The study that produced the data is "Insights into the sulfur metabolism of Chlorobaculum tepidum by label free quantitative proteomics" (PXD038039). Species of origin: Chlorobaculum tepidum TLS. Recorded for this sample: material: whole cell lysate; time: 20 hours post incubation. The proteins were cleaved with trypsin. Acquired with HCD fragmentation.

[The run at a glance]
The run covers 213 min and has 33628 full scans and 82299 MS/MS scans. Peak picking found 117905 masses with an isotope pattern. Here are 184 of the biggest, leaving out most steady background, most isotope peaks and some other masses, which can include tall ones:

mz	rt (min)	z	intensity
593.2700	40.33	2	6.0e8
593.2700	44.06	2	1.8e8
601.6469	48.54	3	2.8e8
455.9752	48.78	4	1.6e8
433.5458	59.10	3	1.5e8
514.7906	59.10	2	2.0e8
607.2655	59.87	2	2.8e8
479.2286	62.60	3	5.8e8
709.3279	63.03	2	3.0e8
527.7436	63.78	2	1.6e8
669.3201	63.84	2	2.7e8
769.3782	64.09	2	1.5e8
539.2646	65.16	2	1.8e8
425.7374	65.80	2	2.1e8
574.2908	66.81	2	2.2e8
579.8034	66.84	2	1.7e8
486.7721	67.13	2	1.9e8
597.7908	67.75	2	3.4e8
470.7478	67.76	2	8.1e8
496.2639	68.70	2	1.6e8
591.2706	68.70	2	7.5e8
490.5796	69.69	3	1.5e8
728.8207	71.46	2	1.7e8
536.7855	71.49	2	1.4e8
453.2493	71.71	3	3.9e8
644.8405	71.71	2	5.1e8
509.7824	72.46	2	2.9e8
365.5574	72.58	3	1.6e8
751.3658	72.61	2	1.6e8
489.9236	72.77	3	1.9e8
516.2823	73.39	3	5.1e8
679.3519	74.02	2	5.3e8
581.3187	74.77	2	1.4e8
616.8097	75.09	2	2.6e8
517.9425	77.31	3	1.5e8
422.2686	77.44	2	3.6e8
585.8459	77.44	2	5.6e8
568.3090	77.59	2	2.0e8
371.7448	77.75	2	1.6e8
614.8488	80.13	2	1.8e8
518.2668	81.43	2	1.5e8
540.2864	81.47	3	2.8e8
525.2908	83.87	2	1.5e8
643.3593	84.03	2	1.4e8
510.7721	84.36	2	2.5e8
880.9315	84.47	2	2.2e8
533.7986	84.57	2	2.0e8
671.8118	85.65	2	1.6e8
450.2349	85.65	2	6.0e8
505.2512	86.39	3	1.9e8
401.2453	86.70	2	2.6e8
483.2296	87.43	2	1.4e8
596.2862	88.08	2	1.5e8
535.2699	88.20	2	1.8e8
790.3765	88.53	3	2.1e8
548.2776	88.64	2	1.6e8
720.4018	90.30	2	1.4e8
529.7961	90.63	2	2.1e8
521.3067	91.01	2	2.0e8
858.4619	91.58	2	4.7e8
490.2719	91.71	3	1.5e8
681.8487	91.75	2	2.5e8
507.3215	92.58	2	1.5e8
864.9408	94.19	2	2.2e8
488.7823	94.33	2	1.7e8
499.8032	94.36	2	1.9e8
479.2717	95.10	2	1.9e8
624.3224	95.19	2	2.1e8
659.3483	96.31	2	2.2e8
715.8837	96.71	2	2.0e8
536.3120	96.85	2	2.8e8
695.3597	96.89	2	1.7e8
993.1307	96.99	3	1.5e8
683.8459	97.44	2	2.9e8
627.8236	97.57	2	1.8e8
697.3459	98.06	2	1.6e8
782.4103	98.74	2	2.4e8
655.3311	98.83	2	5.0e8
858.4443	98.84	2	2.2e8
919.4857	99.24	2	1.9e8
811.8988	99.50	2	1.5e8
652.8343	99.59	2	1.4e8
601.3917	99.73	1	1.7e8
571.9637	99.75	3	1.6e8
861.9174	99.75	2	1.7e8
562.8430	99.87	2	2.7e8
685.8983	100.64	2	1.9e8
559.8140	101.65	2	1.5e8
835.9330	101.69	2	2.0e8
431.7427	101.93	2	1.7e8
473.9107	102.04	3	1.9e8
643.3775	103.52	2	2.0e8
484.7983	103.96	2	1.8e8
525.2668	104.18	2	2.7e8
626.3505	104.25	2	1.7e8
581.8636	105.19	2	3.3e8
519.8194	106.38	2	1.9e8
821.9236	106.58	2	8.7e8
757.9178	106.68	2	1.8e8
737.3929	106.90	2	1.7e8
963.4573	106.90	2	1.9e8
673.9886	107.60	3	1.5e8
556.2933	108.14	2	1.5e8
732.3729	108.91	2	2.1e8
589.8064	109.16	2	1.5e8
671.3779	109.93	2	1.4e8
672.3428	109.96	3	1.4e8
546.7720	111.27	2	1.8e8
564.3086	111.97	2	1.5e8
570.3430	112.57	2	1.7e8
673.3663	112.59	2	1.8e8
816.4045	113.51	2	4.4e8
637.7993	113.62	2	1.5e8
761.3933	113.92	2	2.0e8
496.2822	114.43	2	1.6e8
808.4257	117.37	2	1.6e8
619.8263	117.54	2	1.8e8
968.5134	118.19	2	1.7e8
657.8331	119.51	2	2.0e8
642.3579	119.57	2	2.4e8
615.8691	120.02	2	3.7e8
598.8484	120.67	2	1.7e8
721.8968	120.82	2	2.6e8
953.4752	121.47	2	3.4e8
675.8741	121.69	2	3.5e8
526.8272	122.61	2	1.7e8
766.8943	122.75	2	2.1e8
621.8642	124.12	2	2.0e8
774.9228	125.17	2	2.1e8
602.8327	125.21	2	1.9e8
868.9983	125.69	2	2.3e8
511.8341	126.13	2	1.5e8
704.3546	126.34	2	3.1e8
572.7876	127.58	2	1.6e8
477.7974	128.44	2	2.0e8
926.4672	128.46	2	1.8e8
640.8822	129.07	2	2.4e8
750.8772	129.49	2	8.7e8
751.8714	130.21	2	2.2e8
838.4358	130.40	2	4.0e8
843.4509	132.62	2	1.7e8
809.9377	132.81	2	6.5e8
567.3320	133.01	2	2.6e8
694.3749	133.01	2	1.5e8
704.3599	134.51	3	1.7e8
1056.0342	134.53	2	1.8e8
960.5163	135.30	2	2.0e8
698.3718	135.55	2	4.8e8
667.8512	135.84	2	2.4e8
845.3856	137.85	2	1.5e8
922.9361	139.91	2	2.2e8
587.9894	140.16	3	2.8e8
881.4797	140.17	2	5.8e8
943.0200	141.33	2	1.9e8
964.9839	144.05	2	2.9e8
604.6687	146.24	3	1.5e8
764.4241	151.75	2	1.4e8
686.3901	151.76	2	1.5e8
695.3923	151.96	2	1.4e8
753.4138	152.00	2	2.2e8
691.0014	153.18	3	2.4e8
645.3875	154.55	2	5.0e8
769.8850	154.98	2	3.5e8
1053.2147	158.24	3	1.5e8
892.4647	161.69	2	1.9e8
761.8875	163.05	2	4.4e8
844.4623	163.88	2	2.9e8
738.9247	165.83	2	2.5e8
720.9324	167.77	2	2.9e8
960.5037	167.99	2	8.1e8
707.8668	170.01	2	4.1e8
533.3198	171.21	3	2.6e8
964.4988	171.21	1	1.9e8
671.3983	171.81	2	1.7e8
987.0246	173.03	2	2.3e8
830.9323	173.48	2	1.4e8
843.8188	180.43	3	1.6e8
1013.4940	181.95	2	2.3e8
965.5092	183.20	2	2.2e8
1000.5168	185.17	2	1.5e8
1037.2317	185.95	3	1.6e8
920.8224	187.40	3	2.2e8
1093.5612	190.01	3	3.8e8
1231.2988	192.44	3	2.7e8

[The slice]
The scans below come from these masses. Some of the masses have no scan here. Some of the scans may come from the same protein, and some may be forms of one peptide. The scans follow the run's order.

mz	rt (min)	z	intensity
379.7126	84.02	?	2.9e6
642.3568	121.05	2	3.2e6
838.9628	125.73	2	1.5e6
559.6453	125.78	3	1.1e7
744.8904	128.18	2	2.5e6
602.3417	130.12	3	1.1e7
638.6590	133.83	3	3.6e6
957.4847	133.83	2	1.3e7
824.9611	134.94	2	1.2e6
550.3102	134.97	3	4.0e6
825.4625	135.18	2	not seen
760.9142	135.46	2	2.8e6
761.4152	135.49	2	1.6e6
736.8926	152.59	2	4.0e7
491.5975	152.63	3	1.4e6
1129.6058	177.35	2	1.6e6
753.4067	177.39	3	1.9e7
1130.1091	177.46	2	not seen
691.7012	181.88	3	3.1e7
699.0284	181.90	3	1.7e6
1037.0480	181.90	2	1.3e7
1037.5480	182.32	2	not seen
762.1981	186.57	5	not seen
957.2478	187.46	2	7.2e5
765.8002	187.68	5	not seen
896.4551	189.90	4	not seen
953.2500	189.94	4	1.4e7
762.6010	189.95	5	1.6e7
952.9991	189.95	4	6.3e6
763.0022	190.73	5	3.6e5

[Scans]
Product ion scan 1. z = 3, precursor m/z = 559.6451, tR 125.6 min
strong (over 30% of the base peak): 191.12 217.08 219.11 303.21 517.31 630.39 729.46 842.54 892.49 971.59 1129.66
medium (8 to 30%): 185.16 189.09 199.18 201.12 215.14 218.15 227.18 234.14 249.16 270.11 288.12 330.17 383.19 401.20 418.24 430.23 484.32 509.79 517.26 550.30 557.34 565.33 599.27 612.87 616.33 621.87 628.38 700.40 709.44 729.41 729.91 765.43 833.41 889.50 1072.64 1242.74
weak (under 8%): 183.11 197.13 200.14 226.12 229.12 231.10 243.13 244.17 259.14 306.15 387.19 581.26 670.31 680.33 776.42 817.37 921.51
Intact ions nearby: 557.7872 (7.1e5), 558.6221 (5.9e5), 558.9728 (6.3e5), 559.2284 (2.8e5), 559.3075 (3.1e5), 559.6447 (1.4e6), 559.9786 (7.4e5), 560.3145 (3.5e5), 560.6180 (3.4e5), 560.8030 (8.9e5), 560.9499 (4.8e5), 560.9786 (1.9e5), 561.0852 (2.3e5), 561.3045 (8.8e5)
Assignments: y2 +KR (303.21); y3 +D (418.24); y4 +V (517.31); y5 +I (630.39); y6 +V (729.46); y7 +L (842.54); y8 +E (971.59); y9 +T (1072.64); y10 +G (1129.66); y10²⁺ (565.33); y11 +L (1242.74); y11²⁺ (621.87); y13²⁺ +SE (729.91); y14²⁺ +A (765.43); b2 +FA (219.11); b3 +S (306.15); y11-H2O²⁺ (612.87); b8-H2O (817.37); a2 (191.12); internal SE-CO (189.09); internal EL-CO (215.14); internal SE (217.08); internal TE (231.10); internal EL (243.13); internal ASE-H2O (270.11); internal ASE (288.12); internal SEL (330.17); internal SELG (387.19); internal ASEL (401.20)
Top candidate: FASELGTELVIVDKR [0.99]
From: Ribose-phosphate pyrophosphokinase (prs, Q8KCQ2)

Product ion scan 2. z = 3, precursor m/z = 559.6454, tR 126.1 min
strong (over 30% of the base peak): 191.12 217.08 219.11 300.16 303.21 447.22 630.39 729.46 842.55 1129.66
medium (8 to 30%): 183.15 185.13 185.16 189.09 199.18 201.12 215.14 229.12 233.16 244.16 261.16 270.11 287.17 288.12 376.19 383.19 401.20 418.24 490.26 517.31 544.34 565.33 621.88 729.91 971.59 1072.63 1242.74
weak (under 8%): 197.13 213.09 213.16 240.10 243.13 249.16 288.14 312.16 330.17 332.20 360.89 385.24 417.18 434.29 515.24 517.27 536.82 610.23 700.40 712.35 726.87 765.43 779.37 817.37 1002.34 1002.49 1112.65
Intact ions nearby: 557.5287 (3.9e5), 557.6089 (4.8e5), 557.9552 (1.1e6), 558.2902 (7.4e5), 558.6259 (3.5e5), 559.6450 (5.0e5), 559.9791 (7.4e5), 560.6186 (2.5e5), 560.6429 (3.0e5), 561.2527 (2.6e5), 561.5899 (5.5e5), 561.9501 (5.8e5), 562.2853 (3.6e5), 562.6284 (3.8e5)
Same precursor as scan 1. Shared peaks include scan 1's y8, y9, y10, y10²⁺, y11, y11²⁺, y13²⁺ and y14²⁺.
Assignments: y2 +KR (303.21); y3 +D (418.24); y4 +V (517.31); y5 +I (630.39); y6 +V (729.46); y7 +L (842.55); y8 +E (971.59); y9 +T (1072.63); y9²⁺ (536.82); y10 +G (1129.66); y10²⁺ (565.33); y11 +L (1242.74); y11²⁺ (621.88); y13²⁺ +SE (729.91); y14²⁺ +A (765.43); b2 +FA (219.11); b3-H2O (288.14); b4-H2O (417.18); b8-H2O (817.37); a2 (191.12); internal LV-CO (185.16); internal SE-CO (189.09); internal LV (213.16); internal EL-CO (215.14); internal SE (217.08); internal EL (243.13); internal ASE-H2O (270.11); internal ASE (288.12); internal ELG (300.16); internal SEL-H2O (312.16); internal SEL (330.17); internal ASEL (401.20)
Top candidate: FASELGTELVIVDKR [0.99]
From: Ribose-phosphate pyrophosphokinase (prs, Q8KCQ2)

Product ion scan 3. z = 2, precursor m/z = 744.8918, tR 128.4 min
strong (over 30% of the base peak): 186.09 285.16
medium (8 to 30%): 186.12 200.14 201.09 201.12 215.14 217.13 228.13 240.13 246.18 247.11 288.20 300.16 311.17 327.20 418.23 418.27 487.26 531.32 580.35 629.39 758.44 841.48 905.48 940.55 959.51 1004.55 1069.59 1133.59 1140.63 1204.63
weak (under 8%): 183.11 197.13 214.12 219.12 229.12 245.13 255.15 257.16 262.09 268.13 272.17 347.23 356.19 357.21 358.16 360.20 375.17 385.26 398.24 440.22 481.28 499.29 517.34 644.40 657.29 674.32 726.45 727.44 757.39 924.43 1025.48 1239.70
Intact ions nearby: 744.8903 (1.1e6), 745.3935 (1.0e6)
Assignments: y2 +VK (246.18); y4 +GD (418.23); y5 +I (531.32); y6 +I (644.40); y7 +N (758.44); y8 +M[+15.9949] (905.48); y9 +V (1004.55); y10 +E (1133.59); y11 +A (1204.63); b2 +AN (186.09); b3 +V (285.16); b4 +A (356.19); y8-CH4SO (841.48); y9-CH4SO (940.55); y10-CH4SO (1069.59); y11-CH4SO (1140.63); y12-CH4SO (1239.70); b3-NH3 (268.13); a3 (257.16); internal NV-CO (186.12); internal NI-CO (200.14); internal AE (201.09); internal EV-CO (201.12); internal NV (214.12); internal VM[+15.9949]-CO (219.12); internal NI (228.13); internal EV (229.12); internal VM[+15.9949] (247.11); internal M[+15.9949]N (262.09); internal VAE (300.16); internal M[+15.9949]NI (375.17); internal NIIG (398.24)
Top candidate: ANVAEVM[+15.9949]NIIGDVK [0.99]
From: Ribose-phosphate pyrophosphokinase (prs, Q8KCQ2)

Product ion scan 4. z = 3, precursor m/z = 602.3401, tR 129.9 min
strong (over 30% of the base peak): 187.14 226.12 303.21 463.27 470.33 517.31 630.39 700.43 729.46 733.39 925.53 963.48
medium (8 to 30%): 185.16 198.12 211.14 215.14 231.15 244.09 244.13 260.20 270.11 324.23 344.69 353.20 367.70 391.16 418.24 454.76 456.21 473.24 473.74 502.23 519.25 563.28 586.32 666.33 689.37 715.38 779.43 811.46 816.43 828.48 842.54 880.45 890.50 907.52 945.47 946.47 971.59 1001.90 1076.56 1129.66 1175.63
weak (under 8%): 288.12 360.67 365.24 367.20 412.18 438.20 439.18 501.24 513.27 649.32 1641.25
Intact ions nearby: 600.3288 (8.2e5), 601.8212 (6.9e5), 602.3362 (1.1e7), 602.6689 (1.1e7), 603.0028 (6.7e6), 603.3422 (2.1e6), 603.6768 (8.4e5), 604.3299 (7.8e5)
Against scan 2, this peptide measures about 128.08 Da heavier. The peaks in common include scan 2's y2, y3, y4, y5, y6, y7, y8 and y10.
Assignments: y2 +KR (303.21); y3 +D (418.24); y4 +V (517.31); y5 +I (630.39); y6 +V (729.46); y6²⁺ (365.24); y7 +L (842.54); y8 +E (971.59); y10 +GT (1129.66); b5 (563.28); b7 +LG (733.39); b7²⁺ (367.20); b9 +TE (963.48); b10 +L (1076.56); b11 +V (1175.63); b7-H2O (715.38); b8-H2O (816.43); b9-H2O (945.47); b9-H2O²⁺ (473.24); internal DK (244.13); internal ASE-H2O (270.11); internal ASE (288.12); b9-H2O²⁺ 13C (473.74); b9-H2O 13C (946.47)
Top candidate: KFASELGTELVIVDKR [0.90]
From: Ribose-phosphate pyrophosphokinase (prs, Q8KCQ2)
Probable co-eluting peptide: TIKDQFFPQTEPLIK/3 at m/z 602.33, with b2 (215.14); y2 (260.20); y4 (470.33); b5 (586.32); y6 (700.43); y7 (828.48); b7 (880.45); y8 (925.53)

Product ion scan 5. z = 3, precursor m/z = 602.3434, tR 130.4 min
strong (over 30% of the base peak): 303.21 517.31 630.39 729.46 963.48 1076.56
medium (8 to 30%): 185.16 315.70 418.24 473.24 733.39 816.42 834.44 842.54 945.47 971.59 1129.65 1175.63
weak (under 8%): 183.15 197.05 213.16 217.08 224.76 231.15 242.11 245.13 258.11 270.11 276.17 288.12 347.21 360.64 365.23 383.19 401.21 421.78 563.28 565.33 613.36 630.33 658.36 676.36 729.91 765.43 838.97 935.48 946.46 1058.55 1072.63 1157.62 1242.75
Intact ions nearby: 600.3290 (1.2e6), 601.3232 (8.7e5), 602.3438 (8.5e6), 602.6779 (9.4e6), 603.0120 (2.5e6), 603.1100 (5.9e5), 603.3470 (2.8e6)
The same precursor as scan 4. The peaks in common include that scan's y3, y4, y5, y6, y6²⁺, y7, y8 and y10.
Assignments: y2 +KR (303.21); y3 +D (418.24); y4 +V (517.31); y5 +I (630.39); y5²⁺ (315.70); y6 +V (729.46); y6²⁺ (365.23); y7 +L (842.54); y7²⁺ (421.78); y8 +E (971.59); y9 +T (1072.63); y10 +G (1129.65); y10²⁺ (565.33); y11 +L (1242.75); y13²⁺ +SE (729.91); y14²⁺ +A (765.43); y15²⁺ +F (838.97); b2 +KF (276.17); b3 +A (347.21); b5 +SE (563.28); b6 +L (676.36); b7 +G (733.39); b8 +T (834.44); b9 +E (963.48); b10 +L (1076.56); b11 +V (1175.63); y5-NH3 (613.36); b6-H2O (658.36); b8-H2O (816.42); b9-H2O (945.47); b9-NH3 (946.46); b9-H2O²⁺ (473.24); b10-H2O (1058.55); b11-H2O (1157.62); a9 (935.48); internal LV-CO (185.16); internal LV (213.16); internal SE (217.08); internal ASE-H2O (270.11); internal ASE (288.12)
Top candidate: KFASELGTELVIVDKR [0.99]
From: Ribose-phosphate pyrophosphokinase (prs, Q8KCQ2)

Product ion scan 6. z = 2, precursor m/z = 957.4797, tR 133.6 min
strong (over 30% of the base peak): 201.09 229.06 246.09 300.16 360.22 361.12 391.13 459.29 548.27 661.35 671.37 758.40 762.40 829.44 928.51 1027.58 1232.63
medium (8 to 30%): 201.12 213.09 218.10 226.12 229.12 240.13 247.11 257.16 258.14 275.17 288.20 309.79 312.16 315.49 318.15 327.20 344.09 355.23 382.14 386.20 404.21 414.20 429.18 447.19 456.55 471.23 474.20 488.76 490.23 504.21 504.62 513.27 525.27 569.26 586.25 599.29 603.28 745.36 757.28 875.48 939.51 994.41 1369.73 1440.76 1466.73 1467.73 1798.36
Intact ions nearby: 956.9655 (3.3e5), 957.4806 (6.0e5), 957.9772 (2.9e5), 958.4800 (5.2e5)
Assignments: y4 (360.22); y5 +V (459.29); y7 +PD (671.37); y8 +S (758.40); y9 +A (829.44); y10 +V (928.51); y11 +V (1027.58); y14 +DNL (1369.73); y15 +A (1440.76); b2 +NM (246.09); b3 +D (361.12); b4 +I (474.20); b2-NH3 (229.06); b3-NH3 (344.09); b7-NH3 (757.28); a2 (218.10); internal DI-CO (201.12); internal PD (213.09); internal DI (229.12); internal VAS-H2O (240.13); internal VAS (258.14); internal PDV (312.16); internal NLV (327.20); internal IADN (414.20); internal PDVGGV (525.27)
Top candidate: NMDIADNLVVASPDVGGVK [0.90]
From: Ribose-phosphate pyrophosphokinase (prs, Q8KCQ2)
Probable co-eluting peptide: AEVM[+15.9949]AYEDLITLGSEQK/2 at m/z 956.96, with b2 (201.09); y2 (275.17); b3 (300.16); y3 (404.21); b4 (447.19); y5 (548.27); y6 (661.35); y7 (762.40); y8 (875.48); y11 (1232.63); y13 (1466.73)

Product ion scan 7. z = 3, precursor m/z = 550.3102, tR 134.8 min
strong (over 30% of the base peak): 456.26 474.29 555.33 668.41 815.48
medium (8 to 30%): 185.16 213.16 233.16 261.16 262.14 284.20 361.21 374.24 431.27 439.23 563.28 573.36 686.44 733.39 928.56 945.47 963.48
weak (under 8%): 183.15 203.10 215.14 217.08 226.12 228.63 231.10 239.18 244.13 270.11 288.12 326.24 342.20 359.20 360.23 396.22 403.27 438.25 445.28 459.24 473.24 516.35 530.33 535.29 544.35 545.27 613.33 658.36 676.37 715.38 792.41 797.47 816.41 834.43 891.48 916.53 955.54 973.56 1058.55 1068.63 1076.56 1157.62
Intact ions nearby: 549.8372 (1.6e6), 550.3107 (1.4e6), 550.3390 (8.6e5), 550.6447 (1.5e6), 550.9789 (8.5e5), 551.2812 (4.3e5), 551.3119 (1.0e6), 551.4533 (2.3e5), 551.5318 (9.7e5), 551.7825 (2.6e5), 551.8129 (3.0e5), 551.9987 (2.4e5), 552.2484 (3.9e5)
Relative to scan 4, this peptide measures about 156.09 Da lighter. Shared peaks include scan 4's b5, b7, b9 and b10. Shifted by that mass: that scan's y5 to 474.29 (y4 here), y6 to 573.36 (y5 here), y7 to 686.44 (y6 here), y8 to 815.48 (y7 here), y10 to 973.56 (y9 here).
Assignments: y2 +DK (262.14); y3 +V (361.21); y4 +I (474.29); y5 +V (573.36); y6 +L (686.44); y7 +E (815.48); y8 +T (916.53); y9 +G (973.56); b5 (563.28); b6 +L (676.37); b7 +G (733.39); b8 +T (834.43); b9 +E (963.48); b10 +L (1076.56); y2-H2O (244.13); y7-H2O (797.47); y9-H2O (955.54); y10-H2O (1068.63); b5-H2O (545.27); b6-H2O (658.36); b7-H2O (715.38); b9-H2O (945.47); b9-H2O²⁺ (473.24); b10-H2O (1058.55); b11-H2O (1157.62); a5 (535.29); internal LV-CO (185.16); internal TE-CO (203.10); internal LV (213.16); internal SE (217.08); internal TE (231.10); internal ASE-H2O (270.11); internal ASE (288.12); internal LVI (326.24); internal ELV (342.20)
Top candidate: KFASELGTELVIVDK [0.99]
From: Ribose-phosphate pyrophosphokinase (prs, Q8KCQ2)
Probable co-eluting peptide: AVLFLVPPSR/2 at m/z 549.84, with b3 (284.20); y3 (359.20); b4 (431.27); y4 (456.26); b5 (544.35); y5 (555.33); y6 (668.41); y8 (928.56)

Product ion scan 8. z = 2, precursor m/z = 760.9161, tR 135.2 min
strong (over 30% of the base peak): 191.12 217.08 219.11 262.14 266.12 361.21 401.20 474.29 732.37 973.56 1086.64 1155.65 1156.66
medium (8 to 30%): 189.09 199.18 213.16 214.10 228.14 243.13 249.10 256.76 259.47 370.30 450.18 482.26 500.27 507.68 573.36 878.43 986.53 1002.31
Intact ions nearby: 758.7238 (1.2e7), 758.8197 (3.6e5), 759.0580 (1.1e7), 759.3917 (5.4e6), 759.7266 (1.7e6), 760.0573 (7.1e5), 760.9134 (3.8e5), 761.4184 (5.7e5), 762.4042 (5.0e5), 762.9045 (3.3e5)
Against scan 7, the neutral mass is about 128.09 Da lighter. Shared peaks include that scan's y2, y3, y4, y5 and y9.
Assignments: y2 +DK (262.14); y3 +V (361.21); y4 +I (474.29); y5 +V (573.36); y9 (973.56); y10 +L (1086.64); b2 +FA (219.11); a2 (191.12); internal SE-CO (189.09); internal LV (213.16); internal SE (217.08); internal EL (243.13); internal ASEL (401.20)
Top candidate: FASELGTELVIVDK [0.99]
From: Ribose-phosphate pyrophosphokinase (prs, Q8KCQ2)

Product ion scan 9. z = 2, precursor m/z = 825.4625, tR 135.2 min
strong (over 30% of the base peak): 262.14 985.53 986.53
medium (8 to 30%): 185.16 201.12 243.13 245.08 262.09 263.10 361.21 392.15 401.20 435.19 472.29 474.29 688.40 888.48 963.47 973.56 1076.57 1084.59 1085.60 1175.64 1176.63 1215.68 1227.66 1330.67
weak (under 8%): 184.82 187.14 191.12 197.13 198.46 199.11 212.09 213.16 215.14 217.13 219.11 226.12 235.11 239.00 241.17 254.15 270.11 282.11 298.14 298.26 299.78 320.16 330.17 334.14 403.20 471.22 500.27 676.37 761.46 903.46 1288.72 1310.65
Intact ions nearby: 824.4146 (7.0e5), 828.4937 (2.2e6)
Assignments: y2 +DK (262.14); y3 +V (361.21); y4 +I (474.29); y9 (973.56); y11 +EL (1215.68); b6 (676.37); b9 +GTE (963.47); b10 +L (1076.57); b11 +V (1175.64); b12 +I (1288.72)
Top candidate: KFASELGTELVIVDK with an M+1 precursor [0.99]
From: Ribose-phosphate pyrophosphokinase (prs, Q8KCQ2)

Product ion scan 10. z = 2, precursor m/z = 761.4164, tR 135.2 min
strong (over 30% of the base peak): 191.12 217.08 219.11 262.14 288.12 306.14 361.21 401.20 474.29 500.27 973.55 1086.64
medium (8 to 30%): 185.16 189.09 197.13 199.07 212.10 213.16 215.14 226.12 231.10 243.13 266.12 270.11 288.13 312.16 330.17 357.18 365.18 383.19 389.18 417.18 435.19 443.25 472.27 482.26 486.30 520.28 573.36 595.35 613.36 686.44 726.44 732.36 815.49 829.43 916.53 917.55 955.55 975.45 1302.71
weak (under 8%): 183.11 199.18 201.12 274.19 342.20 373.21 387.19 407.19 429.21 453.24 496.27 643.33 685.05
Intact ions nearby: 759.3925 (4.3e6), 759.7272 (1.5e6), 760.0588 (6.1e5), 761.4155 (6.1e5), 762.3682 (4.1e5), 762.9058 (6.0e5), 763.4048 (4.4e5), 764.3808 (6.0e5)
Assignments: y2 +DK (262.14); y3 +V (361.21); y4 +I (474.29); y5 +V (573.36); y6 +L (686.44); y7 +E (815.49); y8 +T (916.53); y9 +G (973.55); y10 +L (1086.64); y12 +SE (1302.71); b2 +FA (219.11); b3 +S (306.14); b4 +E (435.19); y9-H2O (955.55); b3-H2O (288.13); b4-H2O (417.18); a2 (191.12); a4 (407.19); internal LV-CO (185.16); internal SE-CO (189.09); internal SE-H2O (199.07); internal LV (213.16); internal EL-CO (215.14); internal SE (217.08); internal TE (231.10); internal EL (243.13); internal ASE-H2O (270.11); internal ASE (288.12); internal SEL-H2O (312.16); internal SEL (330.17); internal ELV (342.20); internal SELG (387.19); internal ASEL (401.20); internal TELV (443.25)
Top candidate: FASELGTELVIVDK with an M+1 precursor [0.99]
From: Ribose-phosphate pyrophosphokinase (prs, Q8KCQ2)

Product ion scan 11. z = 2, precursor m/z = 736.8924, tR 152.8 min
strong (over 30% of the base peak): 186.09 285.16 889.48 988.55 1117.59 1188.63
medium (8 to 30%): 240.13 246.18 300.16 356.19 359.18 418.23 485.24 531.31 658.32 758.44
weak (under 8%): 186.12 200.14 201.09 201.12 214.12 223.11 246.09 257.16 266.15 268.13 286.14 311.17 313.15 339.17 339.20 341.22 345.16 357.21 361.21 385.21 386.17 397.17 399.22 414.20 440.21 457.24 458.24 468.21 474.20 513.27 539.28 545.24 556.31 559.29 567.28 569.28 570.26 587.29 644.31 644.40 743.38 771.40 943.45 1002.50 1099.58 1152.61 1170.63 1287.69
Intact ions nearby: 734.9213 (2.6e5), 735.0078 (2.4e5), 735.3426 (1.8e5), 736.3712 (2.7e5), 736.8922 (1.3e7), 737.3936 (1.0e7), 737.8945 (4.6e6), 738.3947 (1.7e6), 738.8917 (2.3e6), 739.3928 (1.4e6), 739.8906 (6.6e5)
Against scan 3, the neutral mass is about 16.00 Da lighter. Recurring here: scan 3's b2, b3, b4, y2, y4, y5, y6 and y7. Shifted by that mass: that scan's y8 to 889.48, y9 to 988.55, y10 to 1117.59, y11 to 1188.63.
Assignments: y2 +VK (246.18); y3 +D (361.21); y4 +G (418.23); y5 +I (531.31); y6 +I (644.40); y7 +N (758.44); y8 +M (889.48); y9 +V (988.55); y10 +E (1117.59); y11 +A (1188.63); y12 +V (1287.69); b2 +AN (186.09); b3 +V (285.16); b4 +A (356.19); b5 +E (485.24); y10-H2O (1099.58); y11-H2O (1170.63); b3-NH3 (268.13); b4-NH3 (339.17); b5-NH3 (468.21); b6-NH3 (567.28); a3 (257.16); a5 (457.24); internal NV-CO (186.12); internal AE (201.09); internal NV (214.12); internal MN (246.09); internal IGD (286.14); internal VAE (300.16); internal NII (341.22); internal VMN (345.16); internal MNI (359.18); internal IGDV (385.21); internal VAEV (399.22); internal NVAE (414.20); internal VMNI (458.24); internal EVMN (474.20)
Top candidate: ANVAEVMNIIGDVK [0.99]
From: Ribose-phosphate pyrophosphokinase (prs, Q8KCQ2)

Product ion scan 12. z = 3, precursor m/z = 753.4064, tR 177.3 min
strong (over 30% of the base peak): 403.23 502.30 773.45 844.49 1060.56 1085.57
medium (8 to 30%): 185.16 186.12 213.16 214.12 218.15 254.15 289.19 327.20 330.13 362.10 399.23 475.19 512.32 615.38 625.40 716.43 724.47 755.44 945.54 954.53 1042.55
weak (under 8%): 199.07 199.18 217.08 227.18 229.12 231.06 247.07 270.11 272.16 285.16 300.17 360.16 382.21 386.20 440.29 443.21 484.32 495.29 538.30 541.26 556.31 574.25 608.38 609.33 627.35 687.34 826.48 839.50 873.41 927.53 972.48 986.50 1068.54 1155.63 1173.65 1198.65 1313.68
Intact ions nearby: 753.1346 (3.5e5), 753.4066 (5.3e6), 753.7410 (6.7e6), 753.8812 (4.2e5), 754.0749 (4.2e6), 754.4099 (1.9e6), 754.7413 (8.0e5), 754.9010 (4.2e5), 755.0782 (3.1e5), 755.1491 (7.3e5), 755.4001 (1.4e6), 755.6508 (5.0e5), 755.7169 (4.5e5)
Assignments: y2 +AK (218.15); y3 +A (289.19); y4 +N (403.23); y5 +V (502.30); y6 +I (615.38); y7 +T (716.43); y8 +G (773.45); y9 +A (844.49); y10 +T (945.54); y11 +D (1060.56); y12 +I (1173.65); b2 +GK (186.12); b3 +N (300.17); b4 +V (399.23); b5 +L (512.32); b6 +L (625.40); b7 +V (724.47); b8 +D (839.50); b9 +D (954.53); b10 +M (1085.57); b11 +I (1198.65); b12 +D (1313.68); y3-NH3 (272.16); y4-NH3 (386.20); y8-H2O (755.44); y9-H2O (826.48); y10-H2O (927.53); y11-H2O (1042.55); y12-H2O (1155.63); b4-NH3 (382.21); b5-NH3 (495.29); b6-NH3 (608.38); b10-NH3 (1068.54); a5 (484.32); internal VL-CO (185.16); internal DT-H2O (199.07); internal LL-CO (199.18); internal VL (213.16); internal NV (214.12); internal DT (217.08); internal LL (227.18); internal ID (229.12); internal DD (231.06); internal DM (247.07); internal VNA (285.16); internal NVL (327.20); internal VDD (330.13); internal DMI (360.16); internal DDM (362.10); internal NVLL (440.29); internal LVDD (443.21); internal DDMI (475.19)
Top candidate: GKNVLLVDDMIDTAGTIVNAAK [0.99]
From: Ribose-phosphate pyrophosphokinase (prs, Q8KCQ2)

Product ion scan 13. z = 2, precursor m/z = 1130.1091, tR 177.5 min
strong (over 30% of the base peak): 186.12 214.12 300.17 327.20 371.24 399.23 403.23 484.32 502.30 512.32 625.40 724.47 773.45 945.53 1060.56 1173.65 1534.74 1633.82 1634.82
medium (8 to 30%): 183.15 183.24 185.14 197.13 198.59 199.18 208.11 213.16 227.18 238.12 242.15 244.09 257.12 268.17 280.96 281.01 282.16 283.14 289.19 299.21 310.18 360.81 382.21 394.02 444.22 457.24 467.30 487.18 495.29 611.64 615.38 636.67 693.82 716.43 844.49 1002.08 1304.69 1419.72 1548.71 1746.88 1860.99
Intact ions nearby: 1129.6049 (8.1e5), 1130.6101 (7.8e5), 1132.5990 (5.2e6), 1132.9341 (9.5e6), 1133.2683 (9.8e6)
Assignments: y3 +AAK (289.19); y4 +N (403.23); y5 +V (502.30); y6 +I (615.38); y7 +T (716.43); y8 +G (773.45); y9 +A (844.49); y10 +T (945.53); y11 +D (1060.56); y12 +I (1173.65); y13 +M (1304.69); y14 +D (1419.72); y15 +D (1534.74); y16 +V (1633.82); y17 +L (1746.88); b2 +GK (186.12); b3 +N (300.17); b4 +V (399.23); b5 +L (512.32); b6 +L (625.40); b7 +V (724.47); b3-H2O (282.16); b3-NH3 (283.14); b4-NH3 (382.21); b5-NH3 (495.29); a4 (371.24); a5 (484.32); internal LL-CO (199.18); internal VL (213.16); internal NV (214.12); internal LL (227.18); internal NAA (257.12); internal NVL (327.20); y16 13C (1634.82)
Top candidate: GKNVLLVDDMIDTAGTIVNAAK with an M+1 precursor [0.99]
From: Ribose-phosphate pyrophosphokinase (prs, Q8KCQ2)

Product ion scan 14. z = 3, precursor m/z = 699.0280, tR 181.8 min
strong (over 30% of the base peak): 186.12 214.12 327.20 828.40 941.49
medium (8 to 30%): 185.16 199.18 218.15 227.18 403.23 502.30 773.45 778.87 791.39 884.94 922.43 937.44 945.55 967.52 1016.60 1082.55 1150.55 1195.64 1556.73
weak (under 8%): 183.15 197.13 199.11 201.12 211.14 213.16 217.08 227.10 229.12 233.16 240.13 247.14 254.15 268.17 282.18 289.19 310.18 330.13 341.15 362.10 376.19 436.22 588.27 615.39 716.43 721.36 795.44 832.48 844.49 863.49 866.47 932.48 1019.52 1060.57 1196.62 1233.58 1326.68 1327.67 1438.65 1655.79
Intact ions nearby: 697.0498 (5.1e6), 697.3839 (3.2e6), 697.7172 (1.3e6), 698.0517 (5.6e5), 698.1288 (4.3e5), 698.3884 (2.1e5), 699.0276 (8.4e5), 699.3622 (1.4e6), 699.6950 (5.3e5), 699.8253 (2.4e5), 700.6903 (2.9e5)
Against scan 12, this peptide measures about 163.14 Da lighter. Recurring here: scan 12's y2, y3, y4, y5, y6, y7, y8 and y9. Shifted by that mass: scan 12's b12 to 1150.55 (b10 here).
Assignments: y2 +AK (218.15); y3 +A (289.19); y4 +N (403.23); y5 +V (502.30); y6 +I (615.39); y7 +T (716.43); y8 +G (773.45); y9 +A (844.49); y11 +D[+21.9819]T (1082.55); y12 +I (1195.64); y13 +M (1326.68); y14²⁺ +D (721.36); y15 +D (1556.73); y15²⁺ (778.87); y16 +V (1655.79); y16²⁺ (828.40); y17²⁺ +L (884.94); y18²⁺ +L (941.49); b2 +NV (214.12); b3 +L (327.20); b10 (1150.55); y2-NH3 (201.12); y18-H2O²⁺ (932.48); b3-NH3 (310.18); b11-H2O (1233.58); a2 (186.12); internal VL-CO (185.16); internal LL-CO (199.18); internal VL (213.16); internal LL (227.18); internal VDD (330.13); internal DDM (362.10); y13 13C (1327.67)
Top candidate: NVLLVDDMIDTAGTIVNAAK with a sodium ion in place of a proton (+21.982 Da) (unlocalised) [0.90]
From: Ribose-phosphate pyrophosphokinase (prs, Q8KCQ2)

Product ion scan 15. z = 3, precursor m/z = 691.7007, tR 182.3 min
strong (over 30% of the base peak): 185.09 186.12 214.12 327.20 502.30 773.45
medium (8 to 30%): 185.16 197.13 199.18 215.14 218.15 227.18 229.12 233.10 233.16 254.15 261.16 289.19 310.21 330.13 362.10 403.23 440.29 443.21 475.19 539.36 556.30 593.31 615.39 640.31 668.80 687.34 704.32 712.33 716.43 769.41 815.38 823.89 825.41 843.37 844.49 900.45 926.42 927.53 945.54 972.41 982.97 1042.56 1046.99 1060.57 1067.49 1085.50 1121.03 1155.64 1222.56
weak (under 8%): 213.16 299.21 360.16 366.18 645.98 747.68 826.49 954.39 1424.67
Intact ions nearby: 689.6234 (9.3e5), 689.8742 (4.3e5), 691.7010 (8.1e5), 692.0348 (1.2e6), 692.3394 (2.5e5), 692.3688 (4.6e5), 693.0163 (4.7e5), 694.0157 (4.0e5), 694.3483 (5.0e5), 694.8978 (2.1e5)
Against scan 14, this peptide measures about 21.98 Da lighter. Shared peaks include that scan's y2, y3, y4, y5, y6, y7, y8 and y9. Shifted by that mass: that scan's y11 to 1060.57.
Assignments: y2 +AK (218.15); y3 +A (289.19); y4 +N (403.23); y5 +V (502.30); y6 +I (615.39); y7 +T (716.43); y8 +G (773.45); y9 +A (844.49); y10 +T (945.54); y11 +D (1060.57); b2 +NV (214.12); b3 +L (327.20); b4 +L (440.29); b5 +V (539.36); b7 +DD (769.41); b8 +M (900.45); y9-H2O (826.49); y10-H2O (927.53); y11-H2O (1042.56); y12-H2O (1155.64); a2 (186.12); a3 (299.21); internal VL-CO (185.16); internal TI-H2O (197.13); internal LL-CO (199.18); internal VL (213.16); internal TI (215.14); internal LL (227.18); internal ID (229.12); internal VDD (330.13); internal DMI (360.16); internal DDM (362.10); internal LVDD (443.21); internal DDMI (475.19)
Top candidate: NVLLVDDMIDTAGTIVNAAK [0.99]
From: Ribose-phosphate pyrophosphokinase (prs, Q8KCQ2)

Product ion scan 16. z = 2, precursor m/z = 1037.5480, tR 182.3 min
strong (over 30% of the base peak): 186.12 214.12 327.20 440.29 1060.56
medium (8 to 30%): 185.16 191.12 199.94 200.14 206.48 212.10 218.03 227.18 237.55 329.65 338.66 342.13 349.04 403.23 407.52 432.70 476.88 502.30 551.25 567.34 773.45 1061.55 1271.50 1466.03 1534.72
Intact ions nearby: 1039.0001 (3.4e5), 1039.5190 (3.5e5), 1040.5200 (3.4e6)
Assignments: y4 (403.23); y5 +V (502.30); y8 +GTI (773.45); y11 +DTA (1060.56); y15 (1534.72); b2 +NV (214.12); b3 +L (327.20); b4 +L (440.29); y2-H2O (200.14); a2 (186.12); internal LL (227.18)
Top candidate: NVLLVDDMIDTAGTIVNAAK with an M+1 precursor [0.90]
From: Ribose-phosphate pyrophosphokinase (prs, Q8KCQ2)

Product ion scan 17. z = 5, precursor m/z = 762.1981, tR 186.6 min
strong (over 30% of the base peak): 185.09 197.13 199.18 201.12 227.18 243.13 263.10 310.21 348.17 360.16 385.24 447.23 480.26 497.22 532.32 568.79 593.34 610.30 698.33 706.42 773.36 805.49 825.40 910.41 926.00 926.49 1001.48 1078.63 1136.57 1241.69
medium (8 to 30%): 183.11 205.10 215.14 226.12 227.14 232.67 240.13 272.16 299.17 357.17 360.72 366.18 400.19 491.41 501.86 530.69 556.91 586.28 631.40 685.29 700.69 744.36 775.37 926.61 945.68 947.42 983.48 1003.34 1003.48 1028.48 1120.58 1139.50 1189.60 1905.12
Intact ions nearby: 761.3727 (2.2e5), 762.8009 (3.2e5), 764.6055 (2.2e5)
Assignments: y4 (480.26); y5 +I (593.34); y6 +L (706.42); y7 +V (805.49); y10 +SSV (1078.63); y11 +Y (1241.69); y16²⁺ (926.00); b2 +IL (227.18); b10 (1136.57); b10²⁺ (568.79); b3-H2O (310.21); b8-H2O²⁺ (447.23); a2 (199.18); internal IQG (299.17); internal ID[-18.0106]H (348.17); internal PFD (360.16); internal DLH (366.18); internal PFDH (497.22); internal PFDHL (610.30); internal PFDHLY (773.36)
Top candidate: ILTM[+15.9949]DLHAPQIQGFFDIPFDHLYSSVVLID[-18.0106]HVK [0.35]
From: Ribose-phosphate pyrophosphokinase (prs, Q8KCQ2), if the peptide is right

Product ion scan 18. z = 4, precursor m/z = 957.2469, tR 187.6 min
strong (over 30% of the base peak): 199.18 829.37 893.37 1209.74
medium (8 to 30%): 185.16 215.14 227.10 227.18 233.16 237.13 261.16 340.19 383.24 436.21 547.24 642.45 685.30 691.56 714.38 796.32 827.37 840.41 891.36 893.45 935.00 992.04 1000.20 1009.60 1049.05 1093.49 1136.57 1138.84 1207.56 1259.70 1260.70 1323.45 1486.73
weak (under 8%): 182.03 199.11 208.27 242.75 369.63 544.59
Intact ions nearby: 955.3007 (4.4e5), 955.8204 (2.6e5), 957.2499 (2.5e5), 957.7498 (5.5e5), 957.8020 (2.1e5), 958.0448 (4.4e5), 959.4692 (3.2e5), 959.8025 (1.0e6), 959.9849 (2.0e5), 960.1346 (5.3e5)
Assignments: y3 +HVK (383.24); y9 (1009.60); y11 +YS (1259.70); y16²⁺ (935.00); y18²⁺ +DI (1049.05); b2 +IL (227.18); b10 (1136.57); b8-H2O (893.45); a2 (199.18); y11 13C (1260.70)
Top candidate: ILTM[+15.9949]DLHAPQIQGFFDIPFDHLYSSVVLIDHVK with an M+1 precursor [0.80] / ILTM[+15.9949]DLHAPQIQ[+0.9840]GFFDIPFDHLYSSVVLIDHVK [0.05]
From: Ribose-phosphate pyrophosphokinase (prs, Q8KCQ2)

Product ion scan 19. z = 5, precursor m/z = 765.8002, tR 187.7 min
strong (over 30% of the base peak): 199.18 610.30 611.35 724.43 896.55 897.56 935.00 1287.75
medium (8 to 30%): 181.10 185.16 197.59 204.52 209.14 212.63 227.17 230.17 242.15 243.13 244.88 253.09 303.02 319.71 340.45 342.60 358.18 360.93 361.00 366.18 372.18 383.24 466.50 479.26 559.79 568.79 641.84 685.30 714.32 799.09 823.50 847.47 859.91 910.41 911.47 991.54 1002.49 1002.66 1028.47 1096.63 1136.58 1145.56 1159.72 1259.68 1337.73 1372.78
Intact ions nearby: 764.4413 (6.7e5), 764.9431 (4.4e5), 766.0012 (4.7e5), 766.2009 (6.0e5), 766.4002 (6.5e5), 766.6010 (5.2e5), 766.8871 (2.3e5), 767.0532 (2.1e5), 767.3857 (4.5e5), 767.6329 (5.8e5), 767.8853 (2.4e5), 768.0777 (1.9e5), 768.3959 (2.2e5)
Assignments: y3 +HVK (383.24); y5 +ID (611.35); y6 +L (724.43); y6³⁺ (242.15); y7 +V (823.50); y10 +SSV (1096.63); y12 +LY (1372.78); y16²⁺ (935.00); y17²⁺ +I (991.54); b2 +IL (227.17); b8 (911.47); b10 +PQ (1136.58); b10²⁺ (568.79); b10-H2O²⁺ (559.79); a2 (199.18); internal DLH (366.18); internal LIDH (479.26); internal PFDHL (610.30)
Top candidate: ILTM[+15.9949]DLHAPQIQGFFDIPFDHLYSSVVLIDHVK [0.90]
From: Ribose-phosphate pyrophosphokinase (prs, Q8KCQ2)

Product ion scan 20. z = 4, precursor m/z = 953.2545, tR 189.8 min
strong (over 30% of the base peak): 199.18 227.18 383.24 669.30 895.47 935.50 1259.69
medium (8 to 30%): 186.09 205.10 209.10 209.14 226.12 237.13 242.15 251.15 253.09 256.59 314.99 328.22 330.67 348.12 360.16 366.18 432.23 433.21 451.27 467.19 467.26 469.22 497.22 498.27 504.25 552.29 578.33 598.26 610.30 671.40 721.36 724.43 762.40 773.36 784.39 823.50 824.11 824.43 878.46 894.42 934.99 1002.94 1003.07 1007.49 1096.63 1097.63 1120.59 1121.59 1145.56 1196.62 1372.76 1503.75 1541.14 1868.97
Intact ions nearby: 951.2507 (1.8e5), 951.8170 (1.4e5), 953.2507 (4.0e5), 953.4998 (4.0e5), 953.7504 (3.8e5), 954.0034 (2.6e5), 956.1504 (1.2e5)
Assignments: y3 +HVK (383.24); y4 +D (498.27); y6 +LI (724.43); y6³⁺ (242.15); y7 +V (823.50); y10 +SSV (1096.63); y11 +Y (1259.69); y12 +L (1372.76); y16 (1868.97); y16²⁺ (934.99); b2 +IL (227.18); b3 +T (328.22); b7 (824.43); b8 +A (895.47); b10 +PQ (1120.59); b10-NH3²⁺ (552.29); a2 (199.18); internal TMD (348.12); internal MDL (360.16); internal DLH (366.18); internal GFFD (467.19); internal PQIQ (467.26); internal MDLH (497.22); internal PFDHL (610.30); internal PFDHLY (773.36); y16²⁺ 13C (935.50); y10 13C (1097.63); b10 13C (1121.59)
Top candidate: ILTMDLHAPQIQGFFDIPFDHLYSSVVLIDHVK with an M+1 precursor [0.90]
From: Ribose-phosphate pyrophosphokinase (prs, Q8KCQ2)

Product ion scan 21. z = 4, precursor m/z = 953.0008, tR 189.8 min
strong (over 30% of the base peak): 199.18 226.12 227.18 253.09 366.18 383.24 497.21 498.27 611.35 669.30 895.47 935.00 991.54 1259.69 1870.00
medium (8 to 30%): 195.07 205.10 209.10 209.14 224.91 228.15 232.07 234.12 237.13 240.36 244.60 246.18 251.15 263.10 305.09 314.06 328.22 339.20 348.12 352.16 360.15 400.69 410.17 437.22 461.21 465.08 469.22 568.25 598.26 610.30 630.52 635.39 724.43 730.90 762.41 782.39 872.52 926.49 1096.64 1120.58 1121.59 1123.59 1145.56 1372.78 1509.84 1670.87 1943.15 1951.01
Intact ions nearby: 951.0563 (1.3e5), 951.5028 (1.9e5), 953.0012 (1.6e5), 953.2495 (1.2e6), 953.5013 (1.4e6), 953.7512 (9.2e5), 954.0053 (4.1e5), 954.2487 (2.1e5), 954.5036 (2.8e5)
Relative to scan 19, this peptide measures about 15.99 Da lighter. The peaks in common include scan 19's b2, y3, y5, y6, y10, y12, y16²⁺ and y17²⁺. Moved by the same mass: scan 19's b8 to 895.47, b10 to 1120.58.
Assignments: y2 +VK (246.18); y3 +H (383.24); y4 +D (498.27); y5 +I (611.35); y6 +L (724.43); y10 (1096.64); y11 +Y (1259.69); y12 +L (1372.78); y13 +H (1509.84); y16²⁺ +PFD (935.00); y17²⁺ +I (991.54); b2 +IL (227.18); b3 +T (328.22); b8 (895.47); b10 +PQ (1120.58); y16-NH3²⁺ (926.49); a2 (199.18); internal HA (209.10); internal HV-CO (209.14); internal PQ (226.12); internal HV (237.13); internal LH (251.15); internal DH (253.09); internal FD (263.10); internal PQI (339.20); internal TMD (348.12); internal GFF (352.16); internal PFD (360.15); internal DLH (366.18); internal FFD (410.17); internal DLHA (437.22); internal LTMD (461.21); internal MDLH (497.21); internal PFDHL (610.30); b10 13C (1121.59)
Top candidate: ILTMDLHAPQIQGFFDIPFDHLYSSVVLIDHVK [0.90]
From: Ribose-phosphate pyrophosphokinase (prs, Q8KCQ2)

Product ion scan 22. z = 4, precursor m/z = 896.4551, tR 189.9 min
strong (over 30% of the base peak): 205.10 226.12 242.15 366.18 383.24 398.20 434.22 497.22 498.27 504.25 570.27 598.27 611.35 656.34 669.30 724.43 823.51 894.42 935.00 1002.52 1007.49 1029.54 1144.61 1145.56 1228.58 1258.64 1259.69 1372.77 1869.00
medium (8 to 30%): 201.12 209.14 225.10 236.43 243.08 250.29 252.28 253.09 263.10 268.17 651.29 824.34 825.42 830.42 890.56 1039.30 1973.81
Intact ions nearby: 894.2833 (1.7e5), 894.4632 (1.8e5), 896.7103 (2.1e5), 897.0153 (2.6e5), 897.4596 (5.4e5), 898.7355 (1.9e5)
Relative to scan 21, the neutral mass is about 226.18 Da lighter. Shared peaks include that scan's y3, y4, y5, y6, y11, y12 and y16²⁺. Shifted by that mass: scan 21's b8 to 669.30 (b6 here), b10 to 894.42 (b8 here).
Assignments: y3 +HVK (383.24); y4 +D (498.27); y5 +I (611.35); y6 +L (724.43); y6³⁺ (242.15); y7 +V (823.51); y11 (1259.69); y12 +L (1372.77); y16 (1869.00); y16²⁺ (935.00); b5 (598.27); b6 +A (669.30); b8 +PQ (894.42); b9 +I (1007.49); b9²⁺ (504.25); b6-H2O (651.29); a2 (205.10); a5 (570.27); internal DH-CO (225.10); internal PQ (226.12); internal DH (253.09); internal FD (263.10); internal DLH (366.18); internal HAPQ (434.22); internal MDLH (497.22)
Top candidate: TMDLHAPQIQGFFDIPFDHLYSSVVLIDHVK [0.90]
From: Ribose-phosphate pyrophosphokinase (prs, Q8KCQ2)

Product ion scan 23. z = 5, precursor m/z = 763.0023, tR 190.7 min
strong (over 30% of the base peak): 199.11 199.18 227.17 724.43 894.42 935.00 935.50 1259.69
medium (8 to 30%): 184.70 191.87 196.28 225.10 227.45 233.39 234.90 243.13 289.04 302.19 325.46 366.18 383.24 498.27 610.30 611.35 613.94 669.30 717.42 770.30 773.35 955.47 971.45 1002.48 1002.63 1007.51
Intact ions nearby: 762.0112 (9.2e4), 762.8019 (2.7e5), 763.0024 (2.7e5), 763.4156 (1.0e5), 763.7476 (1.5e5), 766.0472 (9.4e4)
Assignments: y3 +HVK (383.24); y4 +D (498.27); y5 +I (611.35); y6 +L (724.43); y11 (1259.69); y16²⁺ (935.00); b2 +IL (227.17); a2 (199.18); internal DLH (366.18); internal PFDHL (610.30); internal PFDHLY (773.35); y16²⁺ 13C (935.50)
Top candidate: ILTMDLHAPQIQGFFDIPFDHLYSSVVLIDHVK with an M+2 precursor [0.60]
From: Ribose-phosphate pyrophosphokinase (prs, Q8KCQ2), if the peptide is right

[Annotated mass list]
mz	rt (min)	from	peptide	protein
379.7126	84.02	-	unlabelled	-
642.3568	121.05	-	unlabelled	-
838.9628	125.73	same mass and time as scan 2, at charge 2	FASELGTELVIVDKR	prs
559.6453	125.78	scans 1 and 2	FASELGTELVIVDKR	prs
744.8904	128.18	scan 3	ANVAEVM[+15.9949]NIIGDVK	prs
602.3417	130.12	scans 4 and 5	KFASELGTELVIVDKR	prs
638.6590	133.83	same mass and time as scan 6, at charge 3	NMDIADNLVVASPDVGGVK	prs
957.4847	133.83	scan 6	NMDIADNLVVASPDVGGVK	prs
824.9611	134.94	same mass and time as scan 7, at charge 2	KFASELGTELVIVDK	prs
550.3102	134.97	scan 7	KFASELGTELVIVDK	prs
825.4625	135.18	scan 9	KFASELGTELVIVDK with an M+1 precursor	prs
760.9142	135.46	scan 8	FASELGTELVIVDK	prs
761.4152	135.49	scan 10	FASELGTELVIVDK with an M+1 precursor	prs
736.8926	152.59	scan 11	ANVAEVMNIIGDVK	prs
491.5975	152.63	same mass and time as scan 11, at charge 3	ANVAEVMNIIGDVK	prs
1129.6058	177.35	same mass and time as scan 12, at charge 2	GKNVLLVDDMIDTAGTIVNAAK	prs
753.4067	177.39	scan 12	GKNVLLVDDMIDTAGTIVNAAK	prs
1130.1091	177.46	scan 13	GKNVLLVDDMIDTAGTIVNAAK with an M+1 precursor	prs
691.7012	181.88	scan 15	NVLLVDDMIDTAGTIVNAAK	prs
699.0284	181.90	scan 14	NVLLVDDMIDTAGTIVNAAK + a sodium ion in place of a proton (+21.982 Da) (site open)	prs
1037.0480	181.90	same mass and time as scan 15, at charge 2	NVLLVDDMIDTAGTIVNAAK	prs
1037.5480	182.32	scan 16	NVLLVDDMIDTAGTIVNAAK with an M+1 precursor	prs
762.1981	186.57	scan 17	ILTM[+15.9949]DLHAPQIQGFFDIPFDHLYSSVVLID[-18.0106]HVK (only a guess)	prs, if the peptide is right
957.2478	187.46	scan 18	ILTM[+15.9949]DLHAPQIQGFFDIPFDHLYSSVVLIDHVK with an M+1 precursor (uncertain)	prs
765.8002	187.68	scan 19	ILTM[+15.9949]DLHAPQIQGFFDIPFDHLYSSVVLIDHVK	prs
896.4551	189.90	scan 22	TMDLHAPQIQGFFDIPFDHLYSSVVLIDHVK	prs
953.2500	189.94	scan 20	ILTMDLHAPQIQGFFDIPFDHLYSSVVLIDHVK with an M+1 precursor	prs
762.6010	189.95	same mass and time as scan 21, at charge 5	ILTMDLHAPQIQGFFDIPFDHLYSSVVLIDHVK	prs
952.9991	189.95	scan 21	ILTMDLHAPQIQGFFDIPFDHLYSSVVLIDHVK	prs
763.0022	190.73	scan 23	ILTMDLHAPQIQGFFDIPFDHLYSSVVLIDHVK with an M+2 precursor (uncertain)	prs, if the peptide is right

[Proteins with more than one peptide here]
- Scans 1, 2, 3, 4, 5, 6, 7, 8, 9, 10, 11, 12, 13, 14, 15, 16, 18, 19, 20, 21 and 22: 10 peptides of Ribose-phosphate pyrophosphokinase (prs, Q8KCQ2). These scans cover residues 124-175, 179-194 and 198-233 of its 323 residues. Scans 17 and 23 may belong here too.